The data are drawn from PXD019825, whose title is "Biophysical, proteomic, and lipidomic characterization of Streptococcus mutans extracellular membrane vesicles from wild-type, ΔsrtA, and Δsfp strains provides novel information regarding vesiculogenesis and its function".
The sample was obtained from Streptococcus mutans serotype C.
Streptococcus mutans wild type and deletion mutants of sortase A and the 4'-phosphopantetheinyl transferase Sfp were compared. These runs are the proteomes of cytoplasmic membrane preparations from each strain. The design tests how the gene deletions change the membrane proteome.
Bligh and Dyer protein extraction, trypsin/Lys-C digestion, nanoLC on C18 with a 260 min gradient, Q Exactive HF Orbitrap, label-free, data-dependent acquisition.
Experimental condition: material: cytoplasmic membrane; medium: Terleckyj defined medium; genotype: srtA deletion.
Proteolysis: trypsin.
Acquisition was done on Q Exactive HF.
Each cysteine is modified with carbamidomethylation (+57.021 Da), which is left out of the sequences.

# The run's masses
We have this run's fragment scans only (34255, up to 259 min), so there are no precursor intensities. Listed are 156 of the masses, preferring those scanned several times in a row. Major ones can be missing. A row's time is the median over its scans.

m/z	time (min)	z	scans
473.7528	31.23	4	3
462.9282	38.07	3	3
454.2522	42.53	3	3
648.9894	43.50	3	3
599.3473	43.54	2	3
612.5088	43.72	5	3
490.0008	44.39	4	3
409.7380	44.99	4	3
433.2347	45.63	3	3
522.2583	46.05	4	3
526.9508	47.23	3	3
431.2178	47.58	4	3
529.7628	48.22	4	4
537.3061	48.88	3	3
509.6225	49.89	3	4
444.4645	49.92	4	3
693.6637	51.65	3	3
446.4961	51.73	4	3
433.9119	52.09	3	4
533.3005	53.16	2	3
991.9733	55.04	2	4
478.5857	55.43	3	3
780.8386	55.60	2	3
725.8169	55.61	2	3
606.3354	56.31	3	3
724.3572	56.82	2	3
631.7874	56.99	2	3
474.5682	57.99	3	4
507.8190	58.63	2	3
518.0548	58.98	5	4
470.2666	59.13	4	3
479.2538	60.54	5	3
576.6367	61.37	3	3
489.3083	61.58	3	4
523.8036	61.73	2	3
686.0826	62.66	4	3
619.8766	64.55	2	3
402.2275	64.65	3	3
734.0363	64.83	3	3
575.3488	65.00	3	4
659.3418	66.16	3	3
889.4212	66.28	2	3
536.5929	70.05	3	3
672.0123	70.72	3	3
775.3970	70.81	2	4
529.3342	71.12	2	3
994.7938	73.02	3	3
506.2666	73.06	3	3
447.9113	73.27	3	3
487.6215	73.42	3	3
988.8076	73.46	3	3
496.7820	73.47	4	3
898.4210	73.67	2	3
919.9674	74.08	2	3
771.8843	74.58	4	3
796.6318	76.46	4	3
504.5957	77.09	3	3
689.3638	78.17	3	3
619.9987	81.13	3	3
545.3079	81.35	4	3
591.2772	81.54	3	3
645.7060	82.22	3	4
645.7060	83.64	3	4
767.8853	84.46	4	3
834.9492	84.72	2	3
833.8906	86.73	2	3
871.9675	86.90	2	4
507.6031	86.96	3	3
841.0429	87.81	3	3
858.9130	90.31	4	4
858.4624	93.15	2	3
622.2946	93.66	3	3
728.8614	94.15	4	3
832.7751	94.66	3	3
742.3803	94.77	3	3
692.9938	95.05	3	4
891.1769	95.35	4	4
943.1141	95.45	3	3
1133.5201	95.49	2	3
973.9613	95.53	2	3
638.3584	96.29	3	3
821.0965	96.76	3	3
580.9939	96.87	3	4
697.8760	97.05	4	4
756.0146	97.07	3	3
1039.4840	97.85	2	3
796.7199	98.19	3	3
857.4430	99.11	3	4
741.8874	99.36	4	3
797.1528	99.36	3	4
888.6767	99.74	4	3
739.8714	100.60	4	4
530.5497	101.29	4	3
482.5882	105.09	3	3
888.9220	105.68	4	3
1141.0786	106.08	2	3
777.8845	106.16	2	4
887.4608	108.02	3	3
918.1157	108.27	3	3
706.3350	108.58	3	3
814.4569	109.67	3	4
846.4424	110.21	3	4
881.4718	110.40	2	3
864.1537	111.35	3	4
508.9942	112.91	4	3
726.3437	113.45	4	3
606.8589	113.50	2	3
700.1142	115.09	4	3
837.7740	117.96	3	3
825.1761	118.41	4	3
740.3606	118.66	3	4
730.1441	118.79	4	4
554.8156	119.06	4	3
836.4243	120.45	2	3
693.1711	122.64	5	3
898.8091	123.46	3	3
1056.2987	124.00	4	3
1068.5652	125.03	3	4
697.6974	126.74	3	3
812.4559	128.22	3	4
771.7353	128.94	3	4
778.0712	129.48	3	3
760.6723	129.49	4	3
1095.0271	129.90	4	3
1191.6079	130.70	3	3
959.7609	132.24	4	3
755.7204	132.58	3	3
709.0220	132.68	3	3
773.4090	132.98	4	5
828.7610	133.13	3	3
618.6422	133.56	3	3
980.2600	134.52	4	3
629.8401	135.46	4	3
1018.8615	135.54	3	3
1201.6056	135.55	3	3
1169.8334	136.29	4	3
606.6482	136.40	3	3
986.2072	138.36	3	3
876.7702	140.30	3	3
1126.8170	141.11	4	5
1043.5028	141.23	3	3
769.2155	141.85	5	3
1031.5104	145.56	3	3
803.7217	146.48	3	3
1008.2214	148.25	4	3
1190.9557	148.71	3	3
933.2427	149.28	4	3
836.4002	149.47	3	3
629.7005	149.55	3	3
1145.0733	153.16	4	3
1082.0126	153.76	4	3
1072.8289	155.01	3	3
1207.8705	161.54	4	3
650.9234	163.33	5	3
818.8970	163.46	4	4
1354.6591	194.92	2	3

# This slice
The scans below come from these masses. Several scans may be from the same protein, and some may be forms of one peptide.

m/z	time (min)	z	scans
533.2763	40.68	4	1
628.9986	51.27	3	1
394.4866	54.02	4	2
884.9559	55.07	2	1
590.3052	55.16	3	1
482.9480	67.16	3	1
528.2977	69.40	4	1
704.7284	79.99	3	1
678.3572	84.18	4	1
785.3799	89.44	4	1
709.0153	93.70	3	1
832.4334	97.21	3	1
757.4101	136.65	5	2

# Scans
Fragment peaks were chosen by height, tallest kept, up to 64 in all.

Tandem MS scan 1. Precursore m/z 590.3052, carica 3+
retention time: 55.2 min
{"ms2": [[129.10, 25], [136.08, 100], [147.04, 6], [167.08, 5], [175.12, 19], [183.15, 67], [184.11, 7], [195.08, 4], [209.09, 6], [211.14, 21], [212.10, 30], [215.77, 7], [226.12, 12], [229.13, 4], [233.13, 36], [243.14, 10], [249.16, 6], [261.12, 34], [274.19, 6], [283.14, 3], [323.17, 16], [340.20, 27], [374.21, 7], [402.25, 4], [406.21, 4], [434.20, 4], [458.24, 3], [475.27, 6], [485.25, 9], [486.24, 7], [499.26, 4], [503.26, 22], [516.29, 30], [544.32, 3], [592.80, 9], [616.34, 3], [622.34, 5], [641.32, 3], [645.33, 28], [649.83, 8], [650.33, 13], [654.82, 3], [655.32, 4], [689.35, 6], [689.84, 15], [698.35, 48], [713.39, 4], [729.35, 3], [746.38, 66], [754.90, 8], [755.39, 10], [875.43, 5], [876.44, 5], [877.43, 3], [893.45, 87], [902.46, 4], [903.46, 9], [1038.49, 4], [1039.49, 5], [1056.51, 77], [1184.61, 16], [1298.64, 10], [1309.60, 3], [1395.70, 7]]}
Possible identities:
- YPLPNKYFTENQVR, near certain, 99%
Fragment ions: immonium Y at 136.08, y_7 at 893.45, y_8 at 1056.51, internal-PL-CO at 183.15, y_6 at 746.38, y_11^2+ at 698.35, a_2 at 233.13, b_2 at 261.12, y_4 at 516.29, internal-PN at 212.10, y_5 at 645.33, internal-PNK at 340.20, b_8-H2O^2+ at 503.26, internal-PL at 211.14, y_1 at 175.12, y_5^2+ at 323.17, y_9 at 1184.61, y_11-NH3^2+ at 689.84, internal-PNKYF at 650.33, y_12^2+ M+1 at 755.39, y_10 at 1298.64, internal-NK at 243.14, y_9^2+ at 592.80, y_12^2+ at 754.90, y_10^2+ at 649.83, b_3 at 374.21, internal-PN-CO at 184.11, y_11 at 1395.70, y_2 at 274.19, y_11-H2O^2+ at 689.35, y_8-NH3 at 1039.49, y_7-H2O at 875.43, y_3 at 402.25, y_8-H2O at 1038.49, y_4-NH3 at 499.26, b_6 at 713.39, internal-NKY at 406.21, y_6-NH3 at 729.35, y_10-NH3^2+ at 641.32

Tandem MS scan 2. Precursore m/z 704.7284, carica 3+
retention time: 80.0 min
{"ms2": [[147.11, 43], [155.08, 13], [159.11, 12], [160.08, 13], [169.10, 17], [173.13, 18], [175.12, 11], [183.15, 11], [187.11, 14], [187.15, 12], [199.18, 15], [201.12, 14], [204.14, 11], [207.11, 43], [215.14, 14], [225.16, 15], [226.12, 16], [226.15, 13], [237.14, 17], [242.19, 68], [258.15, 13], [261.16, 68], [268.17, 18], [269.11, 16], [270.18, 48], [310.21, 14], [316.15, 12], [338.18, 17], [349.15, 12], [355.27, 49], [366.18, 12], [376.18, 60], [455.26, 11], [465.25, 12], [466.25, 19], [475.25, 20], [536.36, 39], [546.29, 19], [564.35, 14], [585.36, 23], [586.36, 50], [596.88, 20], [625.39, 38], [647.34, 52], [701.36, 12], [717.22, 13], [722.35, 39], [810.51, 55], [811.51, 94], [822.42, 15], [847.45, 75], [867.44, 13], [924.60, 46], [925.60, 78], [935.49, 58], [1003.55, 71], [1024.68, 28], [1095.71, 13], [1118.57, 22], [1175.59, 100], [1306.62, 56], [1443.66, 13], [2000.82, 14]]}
Possible identities:
- LKLITVHMGN[Deamidated]GVSLTAVDGGK selected as M+1, very likely, 90%
Fragment ions: y_13 at 1175.59, y_9 at 847.45, y_11 at 1003.55, y_3 at 261.16, b_2 at 242.19, y_4 at 376.18, y_19^2+ at 935.49, y_14 at 1306.62, y_7 at 647.34, b_3 at 355.27, y_1 at 147.11, y_15^2+ at 722.35, y_12 at 1118.57, y_5 at 475.25, y_6 at 546.29, internal-TV-CO at 173.13, internal-TVH at 338.18, internal-VH at 237.14, internal-HM at 269.11, b_2-NH3 at 225.16, y_17^2+ at 822.42, y_2-NH3 at 187.11, internal-IT at 215.14, internal-TV at 201.12, internal-IT-CO at 187.15, y_10-NH3^2+ at 465.25, y_2 at 204.14

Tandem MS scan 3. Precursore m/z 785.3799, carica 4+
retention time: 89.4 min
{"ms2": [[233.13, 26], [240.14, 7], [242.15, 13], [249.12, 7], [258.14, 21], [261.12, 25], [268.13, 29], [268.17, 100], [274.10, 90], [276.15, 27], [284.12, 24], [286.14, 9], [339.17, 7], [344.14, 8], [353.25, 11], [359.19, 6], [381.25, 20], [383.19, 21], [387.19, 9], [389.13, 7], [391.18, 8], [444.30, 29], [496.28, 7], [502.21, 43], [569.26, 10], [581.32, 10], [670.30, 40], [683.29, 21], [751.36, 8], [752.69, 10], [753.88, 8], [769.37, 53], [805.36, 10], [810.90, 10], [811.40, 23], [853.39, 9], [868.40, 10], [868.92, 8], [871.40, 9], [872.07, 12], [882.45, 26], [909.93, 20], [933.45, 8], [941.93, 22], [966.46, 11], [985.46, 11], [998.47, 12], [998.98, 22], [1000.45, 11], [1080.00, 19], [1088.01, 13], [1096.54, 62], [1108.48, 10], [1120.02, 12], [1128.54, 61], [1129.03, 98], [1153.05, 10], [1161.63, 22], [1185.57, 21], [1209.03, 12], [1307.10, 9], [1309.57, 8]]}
Possible identities:
- TGDLDPAVIPYLM[Oxidation]DNTEDFKTPEDIRR selected as M+1, likely, 65%
- TGDLDPAVIPYLM[Oxidation]DN[Deamidated]TEDFKTPEDIRR, long shot, 5%
Fragment ions under the best match: internal-PAV at 268.17, y_18^2+ M+1 at 1129.03, b_3 at 274.10, y_18^2+ at 1128.54, b_8 at 769.37, b_5 at 502.21, b_7 at 670.30, y_3 at 444.30, b_9 at 882.45, internal-DPA at 284.12, y_13^2+ M+1 at 811.40, y_9 at 1161.63, y_15^2+ at 941.93, y_16^2+ M+1 at 998.98, internal-DPAV at 383.19, internal-PAVI at 381.25, y_15-CH4SO^2+ at 909.93, y_17^2+ at 1080.00, y_16^2+ at 998.47, y_18-NH3^2+ at 1120.02, y_14^2+ at 868.40, y_18^3+ at 752.69, y_13^2+ at 810.90, y_9^2+ at 581.32, internal-GDL at 286.14, b_4 at 387.19, b_8-H2O at 751.36, y_12^2+ at 753.88, internal-DLD at 344.14, a_4 at 359.19

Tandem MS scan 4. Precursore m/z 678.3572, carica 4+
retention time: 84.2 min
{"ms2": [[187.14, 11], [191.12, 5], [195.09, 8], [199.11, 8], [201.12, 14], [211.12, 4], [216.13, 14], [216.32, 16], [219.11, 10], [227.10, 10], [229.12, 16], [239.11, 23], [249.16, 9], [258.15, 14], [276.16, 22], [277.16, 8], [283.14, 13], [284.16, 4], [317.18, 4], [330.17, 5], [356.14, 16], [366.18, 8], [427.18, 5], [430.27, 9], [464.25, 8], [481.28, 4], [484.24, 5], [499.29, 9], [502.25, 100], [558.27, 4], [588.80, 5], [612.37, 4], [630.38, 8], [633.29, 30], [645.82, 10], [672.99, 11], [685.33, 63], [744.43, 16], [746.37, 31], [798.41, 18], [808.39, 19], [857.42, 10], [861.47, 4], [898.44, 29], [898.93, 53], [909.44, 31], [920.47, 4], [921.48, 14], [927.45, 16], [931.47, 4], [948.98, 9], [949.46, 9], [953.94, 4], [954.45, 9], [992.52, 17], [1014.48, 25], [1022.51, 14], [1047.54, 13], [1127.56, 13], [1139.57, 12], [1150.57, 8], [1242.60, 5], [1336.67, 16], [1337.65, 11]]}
Possible identities:
- SKTISINAGSSSLKWQLYLMPEEK, near certain, 99%
Fragment ions: y_4 at 502.25, y_6 at 746.37, y_7 at 909.44, y_5 at 633.29, y_2 at 276.16, internal-PEE at 356.14, b_7 at 744.43, y_2-H2O at 258.15, b_2 at 216.13, b_5-H2O at 499.29, b_4 at 430.27, y_9 at 1150.57, b_6 at 630.38, b_2-NH3 at 199.11, y_4-H2O at 484.24, b_3 at 317.18, b_6-H2O at 612.37

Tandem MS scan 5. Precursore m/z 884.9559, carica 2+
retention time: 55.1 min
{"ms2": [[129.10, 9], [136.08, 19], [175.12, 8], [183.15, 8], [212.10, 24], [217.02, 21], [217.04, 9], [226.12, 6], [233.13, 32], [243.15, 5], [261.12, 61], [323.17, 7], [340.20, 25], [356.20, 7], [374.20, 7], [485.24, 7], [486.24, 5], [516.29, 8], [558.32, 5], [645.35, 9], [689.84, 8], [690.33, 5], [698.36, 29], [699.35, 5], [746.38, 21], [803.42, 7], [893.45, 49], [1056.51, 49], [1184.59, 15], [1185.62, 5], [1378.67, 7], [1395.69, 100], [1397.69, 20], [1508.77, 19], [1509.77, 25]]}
Same neutral mass as scan 1, at another charge and at about the same time. The peaks in common include that scan's y_1, y_4, y_6, y_7, y_8, y_9, y_11 and y_11^2+.
Possible identities:
- YPLPNKYFTENQVR, near certain, 99%
Fragment ions: y_11 at 1395.69, b_2 at 261.12, y_7 at 893.45, y_8 at 1056.51, a_2 at 233.13, y_11^2+ at 698.36, y_12 M+1 at 1509.77, internal-PNK at 340.20, internal-PN at 212.10, y_6 at 746.38, immonium Y at 136.08, y_12 at 1508.77, y_9 at 1184.59, y_1 at 175.12, y_11-NH3^2+ at 689.84, y_4 at 516.29, y_13^2+ at 803.42, b_3 at 374.20, y_11-NH3 at 1378.67, b_3-H2O at 356.20, internal-NK at 243.15

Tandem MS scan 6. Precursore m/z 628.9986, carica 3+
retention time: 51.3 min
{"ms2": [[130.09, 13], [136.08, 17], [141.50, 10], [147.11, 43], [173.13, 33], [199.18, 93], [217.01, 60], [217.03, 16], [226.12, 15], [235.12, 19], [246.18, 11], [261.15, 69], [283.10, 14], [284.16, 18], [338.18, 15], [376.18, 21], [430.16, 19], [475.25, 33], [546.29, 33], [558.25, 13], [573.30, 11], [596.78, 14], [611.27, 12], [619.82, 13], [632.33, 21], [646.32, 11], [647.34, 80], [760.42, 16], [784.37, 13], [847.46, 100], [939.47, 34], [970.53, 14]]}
Possible identities:
- LITVHM[Oxidation]GNGVSLTAVDGGK, near certain, 99%
Fragment ions: y_9 at 847.46, a_2 at 199.18, y_7 at 647.34, y_3 at 261.15, y_1 at 147.11, b_9 at 939.47, y_6 at 546.29, y_5 at 475.25, y_4 at 376.18, y_8 at 760.42, internal-TVH at 338.18, y_1-NH3 at 130.09

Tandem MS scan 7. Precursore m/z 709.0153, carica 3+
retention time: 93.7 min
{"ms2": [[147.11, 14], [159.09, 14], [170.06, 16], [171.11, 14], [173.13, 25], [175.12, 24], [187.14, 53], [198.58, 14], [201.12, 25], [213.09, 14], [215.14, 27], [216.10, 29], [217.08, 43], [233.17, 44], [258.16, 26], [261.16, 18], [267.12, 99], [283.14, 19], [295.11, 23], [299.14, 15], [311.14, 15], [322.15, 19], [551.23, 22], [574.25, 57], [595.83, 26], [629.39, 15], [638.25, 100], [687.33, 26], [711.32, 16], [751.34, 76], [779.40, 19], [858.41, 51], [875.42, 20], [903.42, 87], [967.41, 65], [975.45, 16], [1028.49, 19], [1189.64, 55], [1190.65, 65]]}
Possible identities:
- IFNNESGLLGISELSNDM[Oxidation]R, very likely, 90%
Fragment ions: y_5 at 638.25, y_8-CH4SO at 903.42, y_6 at 751.34, y_8 at 967.41, y_5-CH4SO at 574.25, a_2 at 233.17, internal-ES at 217.08, y_6-CH4SO at 687.33, y_2-CH4SO at 258.16, internal-IS-CO at 173.13, internal-IS at 201.12, y_1 at 175.12, y_4 at 551.23, b_8 at 875.42, y_2 at 322.15, b_10-NH3 at 1028.49, b_2 at 261.16, internal-GL at 171.11

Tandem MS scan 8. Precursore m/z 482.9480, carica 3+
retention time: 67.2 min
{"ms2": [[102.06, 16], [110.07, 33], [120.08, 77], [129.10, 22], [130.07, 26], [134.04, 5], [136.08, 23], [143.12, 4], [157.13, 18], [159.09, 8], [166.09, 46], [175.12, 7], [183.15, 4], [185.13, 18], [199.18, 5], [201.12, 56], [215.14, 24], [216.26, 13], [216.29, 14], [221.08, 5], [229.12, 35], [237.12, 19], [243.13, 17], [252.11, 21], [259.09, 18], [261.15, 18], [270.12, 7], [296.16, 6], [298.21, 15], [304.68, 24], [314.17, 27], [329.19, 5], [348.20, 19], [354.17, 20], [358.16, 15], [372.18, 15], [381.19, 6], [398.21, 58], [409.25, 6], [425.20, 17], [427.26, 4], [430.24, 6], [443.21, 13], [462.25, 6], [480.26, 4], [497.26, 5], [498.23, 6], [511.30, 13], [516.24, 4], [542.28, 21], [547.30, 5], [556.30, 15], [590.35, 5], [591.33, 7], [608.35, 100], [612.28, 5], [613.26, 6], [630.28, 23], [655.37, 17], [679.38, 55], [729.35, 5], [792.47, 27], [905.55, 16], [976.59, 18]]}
Possible identities:
- VEELALLAPLHNK, near certain, 99%
Fragment ions: y_5 at 608.35, y_3 at 398.21, a_2 at 201.12, y_6 at 679.38, b_2 at 229.12, immonium H at 110.07, y_7 at 792.47, internal-ELA at 314.17, y_5^2+ at 304.68, internal-EL-CO at 215.14, y_1-H2O at 129.10, internal-HN at 252.11, b_5 at 542.28, internal-EEL-H2O at 354.17, internal-PLH at 348.20, internal-LA-CO at 157.13, internal-LA at 185.13, y_9 at 976.59, y_2 at 261.15, internal-EE at 259.09, internal-EL at 243.13, b_6 at 655.37, y_8 at 905.55, immonium E at 102.06, internal-LAL at 298.21, internal-EEL at 372.18, b_3 at 358.16, y_4 at 511.30, internal-EELA at 443.21, y_5-NH3 at 591.33, internal-PLHN at 462.25, y_3-NH3 at 381.19, internal-ELA-H2O at 296.16

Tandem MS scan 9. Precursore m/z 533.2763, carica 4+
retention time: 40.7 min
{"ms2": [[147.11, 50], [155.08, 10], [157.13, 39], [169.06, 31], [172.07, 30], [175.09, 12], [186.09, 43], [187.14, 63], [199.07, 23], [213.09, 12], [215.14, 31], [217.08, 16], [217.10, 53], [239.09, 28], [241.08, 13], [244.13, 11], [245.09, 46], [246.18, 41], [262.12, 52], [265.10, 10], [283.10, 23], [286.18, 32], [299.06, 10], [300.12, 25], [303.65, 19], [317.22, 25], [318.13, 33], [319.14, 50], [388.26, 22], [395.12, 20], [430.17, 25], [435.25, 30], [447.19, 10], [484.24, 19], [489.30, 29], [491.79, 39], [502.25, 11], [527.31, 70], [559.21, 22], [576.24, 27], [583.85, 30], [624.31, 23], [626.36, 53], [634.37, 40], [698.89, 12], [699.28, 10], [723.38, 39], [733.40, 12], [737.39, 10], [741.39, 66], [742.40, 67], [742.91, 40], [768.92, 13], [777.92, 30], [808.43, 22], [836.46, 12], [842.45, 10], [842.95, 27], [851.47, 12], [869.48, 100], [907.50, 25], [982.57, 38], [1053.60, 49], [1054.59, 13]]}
Possible identities:
- FNGQEASETLAIKDHTAAVK, near certain, 99%
Fragment ions: y_8 at 869.48, y_10^2+ at 527.31, y_7 at 741.39, internal-TL-CO at 187.14, y_6 at 626.36, b_2 at 262.12, y_1 at 147.11, b_3 at 319.14, y_10 at 1053.60, b_2-NH3 at 245.09, internal-GQ at 186.09, y_2 at 246.18, y_12^2+ at 634.37, y_9^2+ at 491.79, y_7-H2O at 723.38, y_9 at 982.57, internal-SET at 318.13, internal-TLA at 286.18, internal-TL at 215.14, y_11^2+ at 583.85, y_15^2+ at 777.92, internal-NG at 172.07, y_8^2+ at 435.25, y_5 at 489.30, b_5 at 576.24, b_4-NH3 at 430.17, y_3 at 317.22, b_5-NH3 at 559.21, y_4 at 388.26, y_15-H2O^2+ at 768.92, y_14-H2O^2+ at 733.40, y_13^2+ at 698.89, y_8-H2O at 851.47, internal-KD at 244.13, b_4 at 447.19, y_16^2+ at 842.45

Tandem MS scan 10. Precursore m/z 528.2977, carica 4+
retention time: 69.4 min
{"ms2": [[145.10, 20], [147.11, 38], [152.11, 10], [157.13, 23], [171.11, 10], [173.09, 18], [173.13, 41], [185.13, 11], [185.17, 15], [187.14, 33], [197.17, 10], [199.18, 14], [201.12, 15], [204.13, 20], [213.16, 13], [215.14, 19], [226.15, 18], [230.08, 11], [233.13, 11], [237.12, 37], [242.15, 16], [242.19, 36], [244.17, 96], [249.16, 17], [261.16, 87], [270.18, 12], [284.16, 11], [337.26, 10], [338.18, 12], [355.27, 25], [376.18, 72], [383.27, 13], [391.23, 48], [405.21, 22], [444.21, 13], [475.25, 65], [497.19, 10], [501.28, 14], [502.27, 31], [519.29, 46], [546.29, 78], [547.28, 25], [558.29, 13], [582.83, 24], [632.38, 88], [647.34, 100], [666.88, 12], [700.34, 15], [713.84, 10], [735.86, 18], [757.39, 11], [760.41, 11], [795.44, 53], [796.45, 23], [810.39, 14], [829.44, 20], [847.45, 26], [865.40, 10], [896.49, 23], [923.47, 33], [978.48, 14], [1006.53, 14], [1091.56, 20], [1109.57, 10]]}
Against scan 6, this peptide measures about 225.19 Da heavier. Shared peaks include that scan's y_1, y_3, y_4, y_5, y_6, y_7, y_8 and y_9.
Possible identities:
- LKLITVHMGNGVSLTAVDGGK, near certain, 99%
Fragment ions: y_7 at 647.34, y_3 at 261.16, y_6 at 546.29, y_4 at 376.18, y_5 at 475.25, internal-TV-CO at 173.13, y_1 at 147.11, b_2 at 242.19, internal-IT-CO at 187.14, y_9 at 847.45, b_3 at 355.27, b_11^2+ at 582.83, internal-TA-CO at 145.10, y_9-H2O at 829.44, y_2 at 204.13, internal-IT at 215.14, internal-TA at 173.09, internal-TV at 201.12, b_13-H2O^2+ at 666.88, internal-TVH at 338.18, internal-DGG at 230.08, y_8 at 760.41, internal-AV at 171.11, b_3-H2O at 337.26

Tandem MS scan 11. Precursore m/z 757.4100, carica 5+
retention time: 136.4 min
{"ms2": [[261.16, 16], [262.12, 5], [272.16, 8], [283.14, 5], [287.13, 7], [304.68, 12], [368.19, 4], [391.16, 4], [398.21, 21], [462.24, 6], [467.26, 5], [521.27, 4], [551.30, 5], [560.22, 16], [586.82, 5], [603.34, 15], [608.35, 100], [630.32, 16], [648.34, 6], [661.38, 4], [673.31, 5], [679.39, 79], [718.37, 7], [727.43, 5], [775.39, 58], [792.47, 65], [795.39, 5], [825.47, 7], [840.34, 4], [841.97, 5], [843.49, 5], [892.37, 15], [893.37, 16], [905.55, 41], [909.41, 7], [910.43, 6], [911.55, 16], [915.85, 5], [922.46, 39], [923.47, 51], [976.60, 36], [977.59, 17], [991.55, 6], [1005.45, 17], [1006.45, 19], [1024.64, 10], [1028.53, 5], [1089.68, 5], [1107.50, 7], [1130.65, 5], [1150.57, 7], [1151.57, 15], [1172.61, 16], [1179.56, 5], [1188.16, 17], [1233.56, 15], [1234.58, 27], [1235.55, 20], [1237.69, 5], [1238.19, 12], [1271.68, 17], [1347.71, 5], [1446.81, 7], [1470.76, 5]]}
Relative to scan 8, the neutral mass is about 2336.19 Da heavier. Recurring here: that scan's y_2, y_3, y_5, y_5^2+, y_6, y_7, y_8 and y_9.
Possible identities:
- VVAGGTYFNESALVDSEEVIKKVEELALLAPLHNK, very likely, 90%
Fragment ions: y_5 at 608.35, y_6 at 679.39, y_7 at 792.47, y_8 at 905.55, y_9 at 976.60, y_3 at 398.21, y_21^2+ at 1188.16, y_2 at 261.16, b_7-H2O at 630.32, y_5^2+ at 304.68, y_22^2+ M+1 at 1238.19, internal-SAL at 272.16, y_22^3+ at 825.47, y_13 at 1446.81, b_11-H2O at 1107.50, internal-AGGT at 287.13, b_7 at 648.34, internal-PLHN at 462.24, internal-FN at 262.12, y_10 at 1089.68, y_25^3+ at 915.85, y_20^2+ at 1130.65, y_22^2+ at 1237.69, b_8 at 795.39, b_6-H2O at 467.26, internal-FNE at 391.16
Probably co-isolated: ALGFSGDDEIIDIFGDSELVR, 3+, precursor 756.71. Ions: y_5 at 603.34, y_6 at 718.37, y_7 at 775.39, b_9 at 892.37, y_8 at 922.46, b_10 at 1005.45, y_10 at 1150.57, b_12 at 1233.56

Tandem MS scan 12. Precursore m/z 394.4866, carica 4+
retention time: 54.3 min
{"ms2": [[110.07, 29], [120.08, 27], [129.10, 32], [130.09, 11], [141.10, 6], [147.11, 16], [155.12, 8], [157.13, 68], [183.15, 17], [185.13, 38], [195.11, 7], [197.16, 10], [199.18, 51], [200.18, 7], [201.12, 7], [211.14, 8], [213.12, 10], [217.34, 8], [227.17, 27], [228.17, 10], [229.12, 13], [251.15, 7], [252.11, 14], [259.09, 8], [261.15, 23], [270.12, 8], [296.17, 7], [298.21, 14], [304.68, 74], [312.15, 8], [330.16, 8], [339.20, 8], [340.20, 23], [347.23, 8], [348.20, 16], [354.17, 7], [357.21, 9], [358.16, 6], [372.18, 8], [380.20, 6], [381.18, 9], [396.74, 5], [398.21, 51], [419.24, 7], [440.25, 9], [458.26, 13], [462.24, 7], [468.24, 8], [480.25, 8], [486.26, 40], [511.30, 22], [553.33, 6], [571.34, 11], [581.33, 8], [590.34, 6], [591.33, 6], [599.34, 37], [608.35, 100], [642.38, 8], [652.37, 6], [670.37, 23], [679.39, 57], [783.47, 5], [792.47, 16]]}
Compared with scan 8, this peptide measures about 128.10 Da heavier. Recurring here: scan 8's y_2, y_3, y_4, y_5, y_5^2+, y_6 and y_7. Shifted by that mass: that scan's b_2 to 357.21 (b_3 here), b_3 to 486.26 (b_4 here), b_5 to 670.37 (b_6 here), b_6 to 783.47 (b_7 here).
Possible identities:
- KVEELALLAPLHNK, near certain, 99%
Fragment ions: y_5 at 608.35, y_5^2+ at 304.68, internal-LA-CO at 157.13, y_6 at 679.39, y_3 at 398.21, internal-LL-CO at 199.18, b_4 at 486.26, internal-LA at 185.13, b_5 at 599.34, y_1-H2O at 129.10, immonium H at 110.07, internal-LL at 227.17, y_6^2+ at 340.20, b_6 at 670.37, y_2 at 261.15, y_4 at 511.30, y_1 at 147.11, internal-PLH at 348.20, y_7 at 792.47, internal-LAL at 298.21, internal-HN at 252.11, internal-VE at 229.12, a_4 at 458.26, y_1-NH3 at 130.09, a_5 at 571.34, b_2 at 228.17, b_3 at 357.21, y_3-NH3 at 381.18, b_4-H2O at 468.24, b_3-H2O at 339.20, internal-EEL at 372.18, internal-EE at 259.09, b_5-H2O at 581.33, b_2-NH3 at 211.14, a_6 at 642.38, internal-LH at 251.15, internal-PLHN at 462.24, internal-EEL-H2O at 354.17, internal-APLH at 419.24, y_5-NH3^2+ at 296.17, a_2 at 200.18, internal-VE-CO at 201.12, b_6-H2O at 652.37, internal-VEE at 358.16, y_5-NH3 at 591.33, y_3-H2O at 380.20, b_7 at 783.47, y_7^2+ at 396.74

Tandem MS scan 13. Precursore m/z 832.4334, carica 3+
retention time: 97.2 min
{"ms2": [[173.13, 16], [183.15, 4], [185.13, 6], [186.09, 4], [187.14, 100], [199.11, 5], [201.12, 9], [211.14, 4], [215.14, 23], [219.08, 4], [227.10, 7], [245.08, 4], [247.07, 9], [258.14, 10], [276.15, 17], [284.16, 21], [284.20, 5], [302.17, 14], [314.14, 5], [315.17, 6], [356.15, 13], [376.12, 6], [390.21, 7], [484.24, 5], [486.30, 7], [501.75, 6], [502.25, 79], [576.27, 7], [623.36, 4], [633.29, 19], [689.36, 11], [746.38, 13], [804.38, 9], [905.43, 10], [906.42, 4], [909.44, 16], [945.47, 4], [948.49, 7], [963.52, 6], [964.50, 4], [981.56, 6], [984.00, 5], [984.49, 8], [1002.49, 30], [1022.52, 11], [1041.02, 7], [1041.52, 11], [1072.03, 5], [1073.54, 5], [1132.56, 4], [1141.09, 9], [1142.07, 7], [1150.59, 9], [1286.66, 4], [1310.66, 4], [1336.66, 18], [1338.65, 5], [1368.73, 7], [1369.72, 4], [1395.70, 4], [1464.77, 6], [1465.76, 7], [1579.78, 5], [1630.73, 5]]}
Against scan 4, the neutral mass is about 215.12 Da lighter. Shared peaks include scan 4's y_2, y_4, y_5, y_6, y_7 and y_9. Moved by the same mass: that scan's b_4 to 215.14 (b_2 here).
Possible identities:
- TISINAGSSSLKWQLYLMPEEK, near certain, 99%
Fragment ions: a_2 at 187.14, y_4 at 502.25, b_2 at 215.14, b_3-H2O at 284.16, y_5 at 633.29, y_10 at 1336.66, y_2 at 276.15, y_7 at 909.44, internal-IS-CO at 173.13, b_3 at 302.17, internal-PEE at 356.15, y_6 at 746.38, y_18^2+ M+1 at 1041.52, y_8 at 1022.52, y_2-H2O at 258.14, internal-IS at 201.12, y_20^2+ at 1141.09, y_9 at 1150.59, y_11 M+1 at 1465.76, y_18^2+ at 1041.02, y_16^2+ at 948.49, internal-PE at 227.10, y_11 at 1464.77, y_4-H2O at 484.24, internal-PE-CO at 199.11, y_17^2+ at 984.00, y_9-H2O at 1132.56, internal-NA at 186.09

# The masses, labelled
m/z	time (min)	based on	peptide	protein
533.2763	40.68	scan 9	FNGQEASETLAIKDHTAAVK	ackA
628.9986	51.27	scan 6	LITVHM[Oxidation]GNGVSLTAVDGGK	ackA
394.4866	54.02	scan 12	KVEELALLAPLHNK	ackA
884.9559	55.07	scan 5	YPLPNKYFTENQVR	ackA
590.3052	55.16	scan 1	YPLPNKYFTENQVR	ackA
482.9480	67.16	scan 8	VEELALLAPLHNK	ackA
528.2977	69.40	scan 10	LKLITVHMGNGVSLTAVDGGK	ackA
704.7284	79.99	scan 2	LKLITVHMGN[Deamidated]GVSLTAVDGGK selected as M+1	ackA
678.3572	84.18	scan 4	SKTISINAGSSSLKWQLYLMPEEK	ackA
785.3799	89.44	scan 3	TGDLDPAVIPYLM[Oxidation]DNTEDFKTPEDIRR selected as M+1 (uncertain)	ackA, if the peptide is right
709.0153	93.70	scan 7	IFNNESGLLGISELSNDM[Oxidation]R	ackA
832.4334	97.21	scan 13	TISINAGSSSLKWQLYLMPEEK	ackA
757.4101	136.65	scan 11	VVAGGTYFNESALVDSEEVIKKVEELALLAPLHNK	ackA

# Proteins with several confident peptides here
- Scans 1, 2, 4, 5, 6, 7, 8, 9, 10, 11, 12 and 13: 10 peptides of Acetate kinase (ackA, Q8DS57). These scans cover residues 2-25, 46-65, 90-124, 161-174, 201-221 and 268-286 of its 399 residues. Scan 3 may belong here too.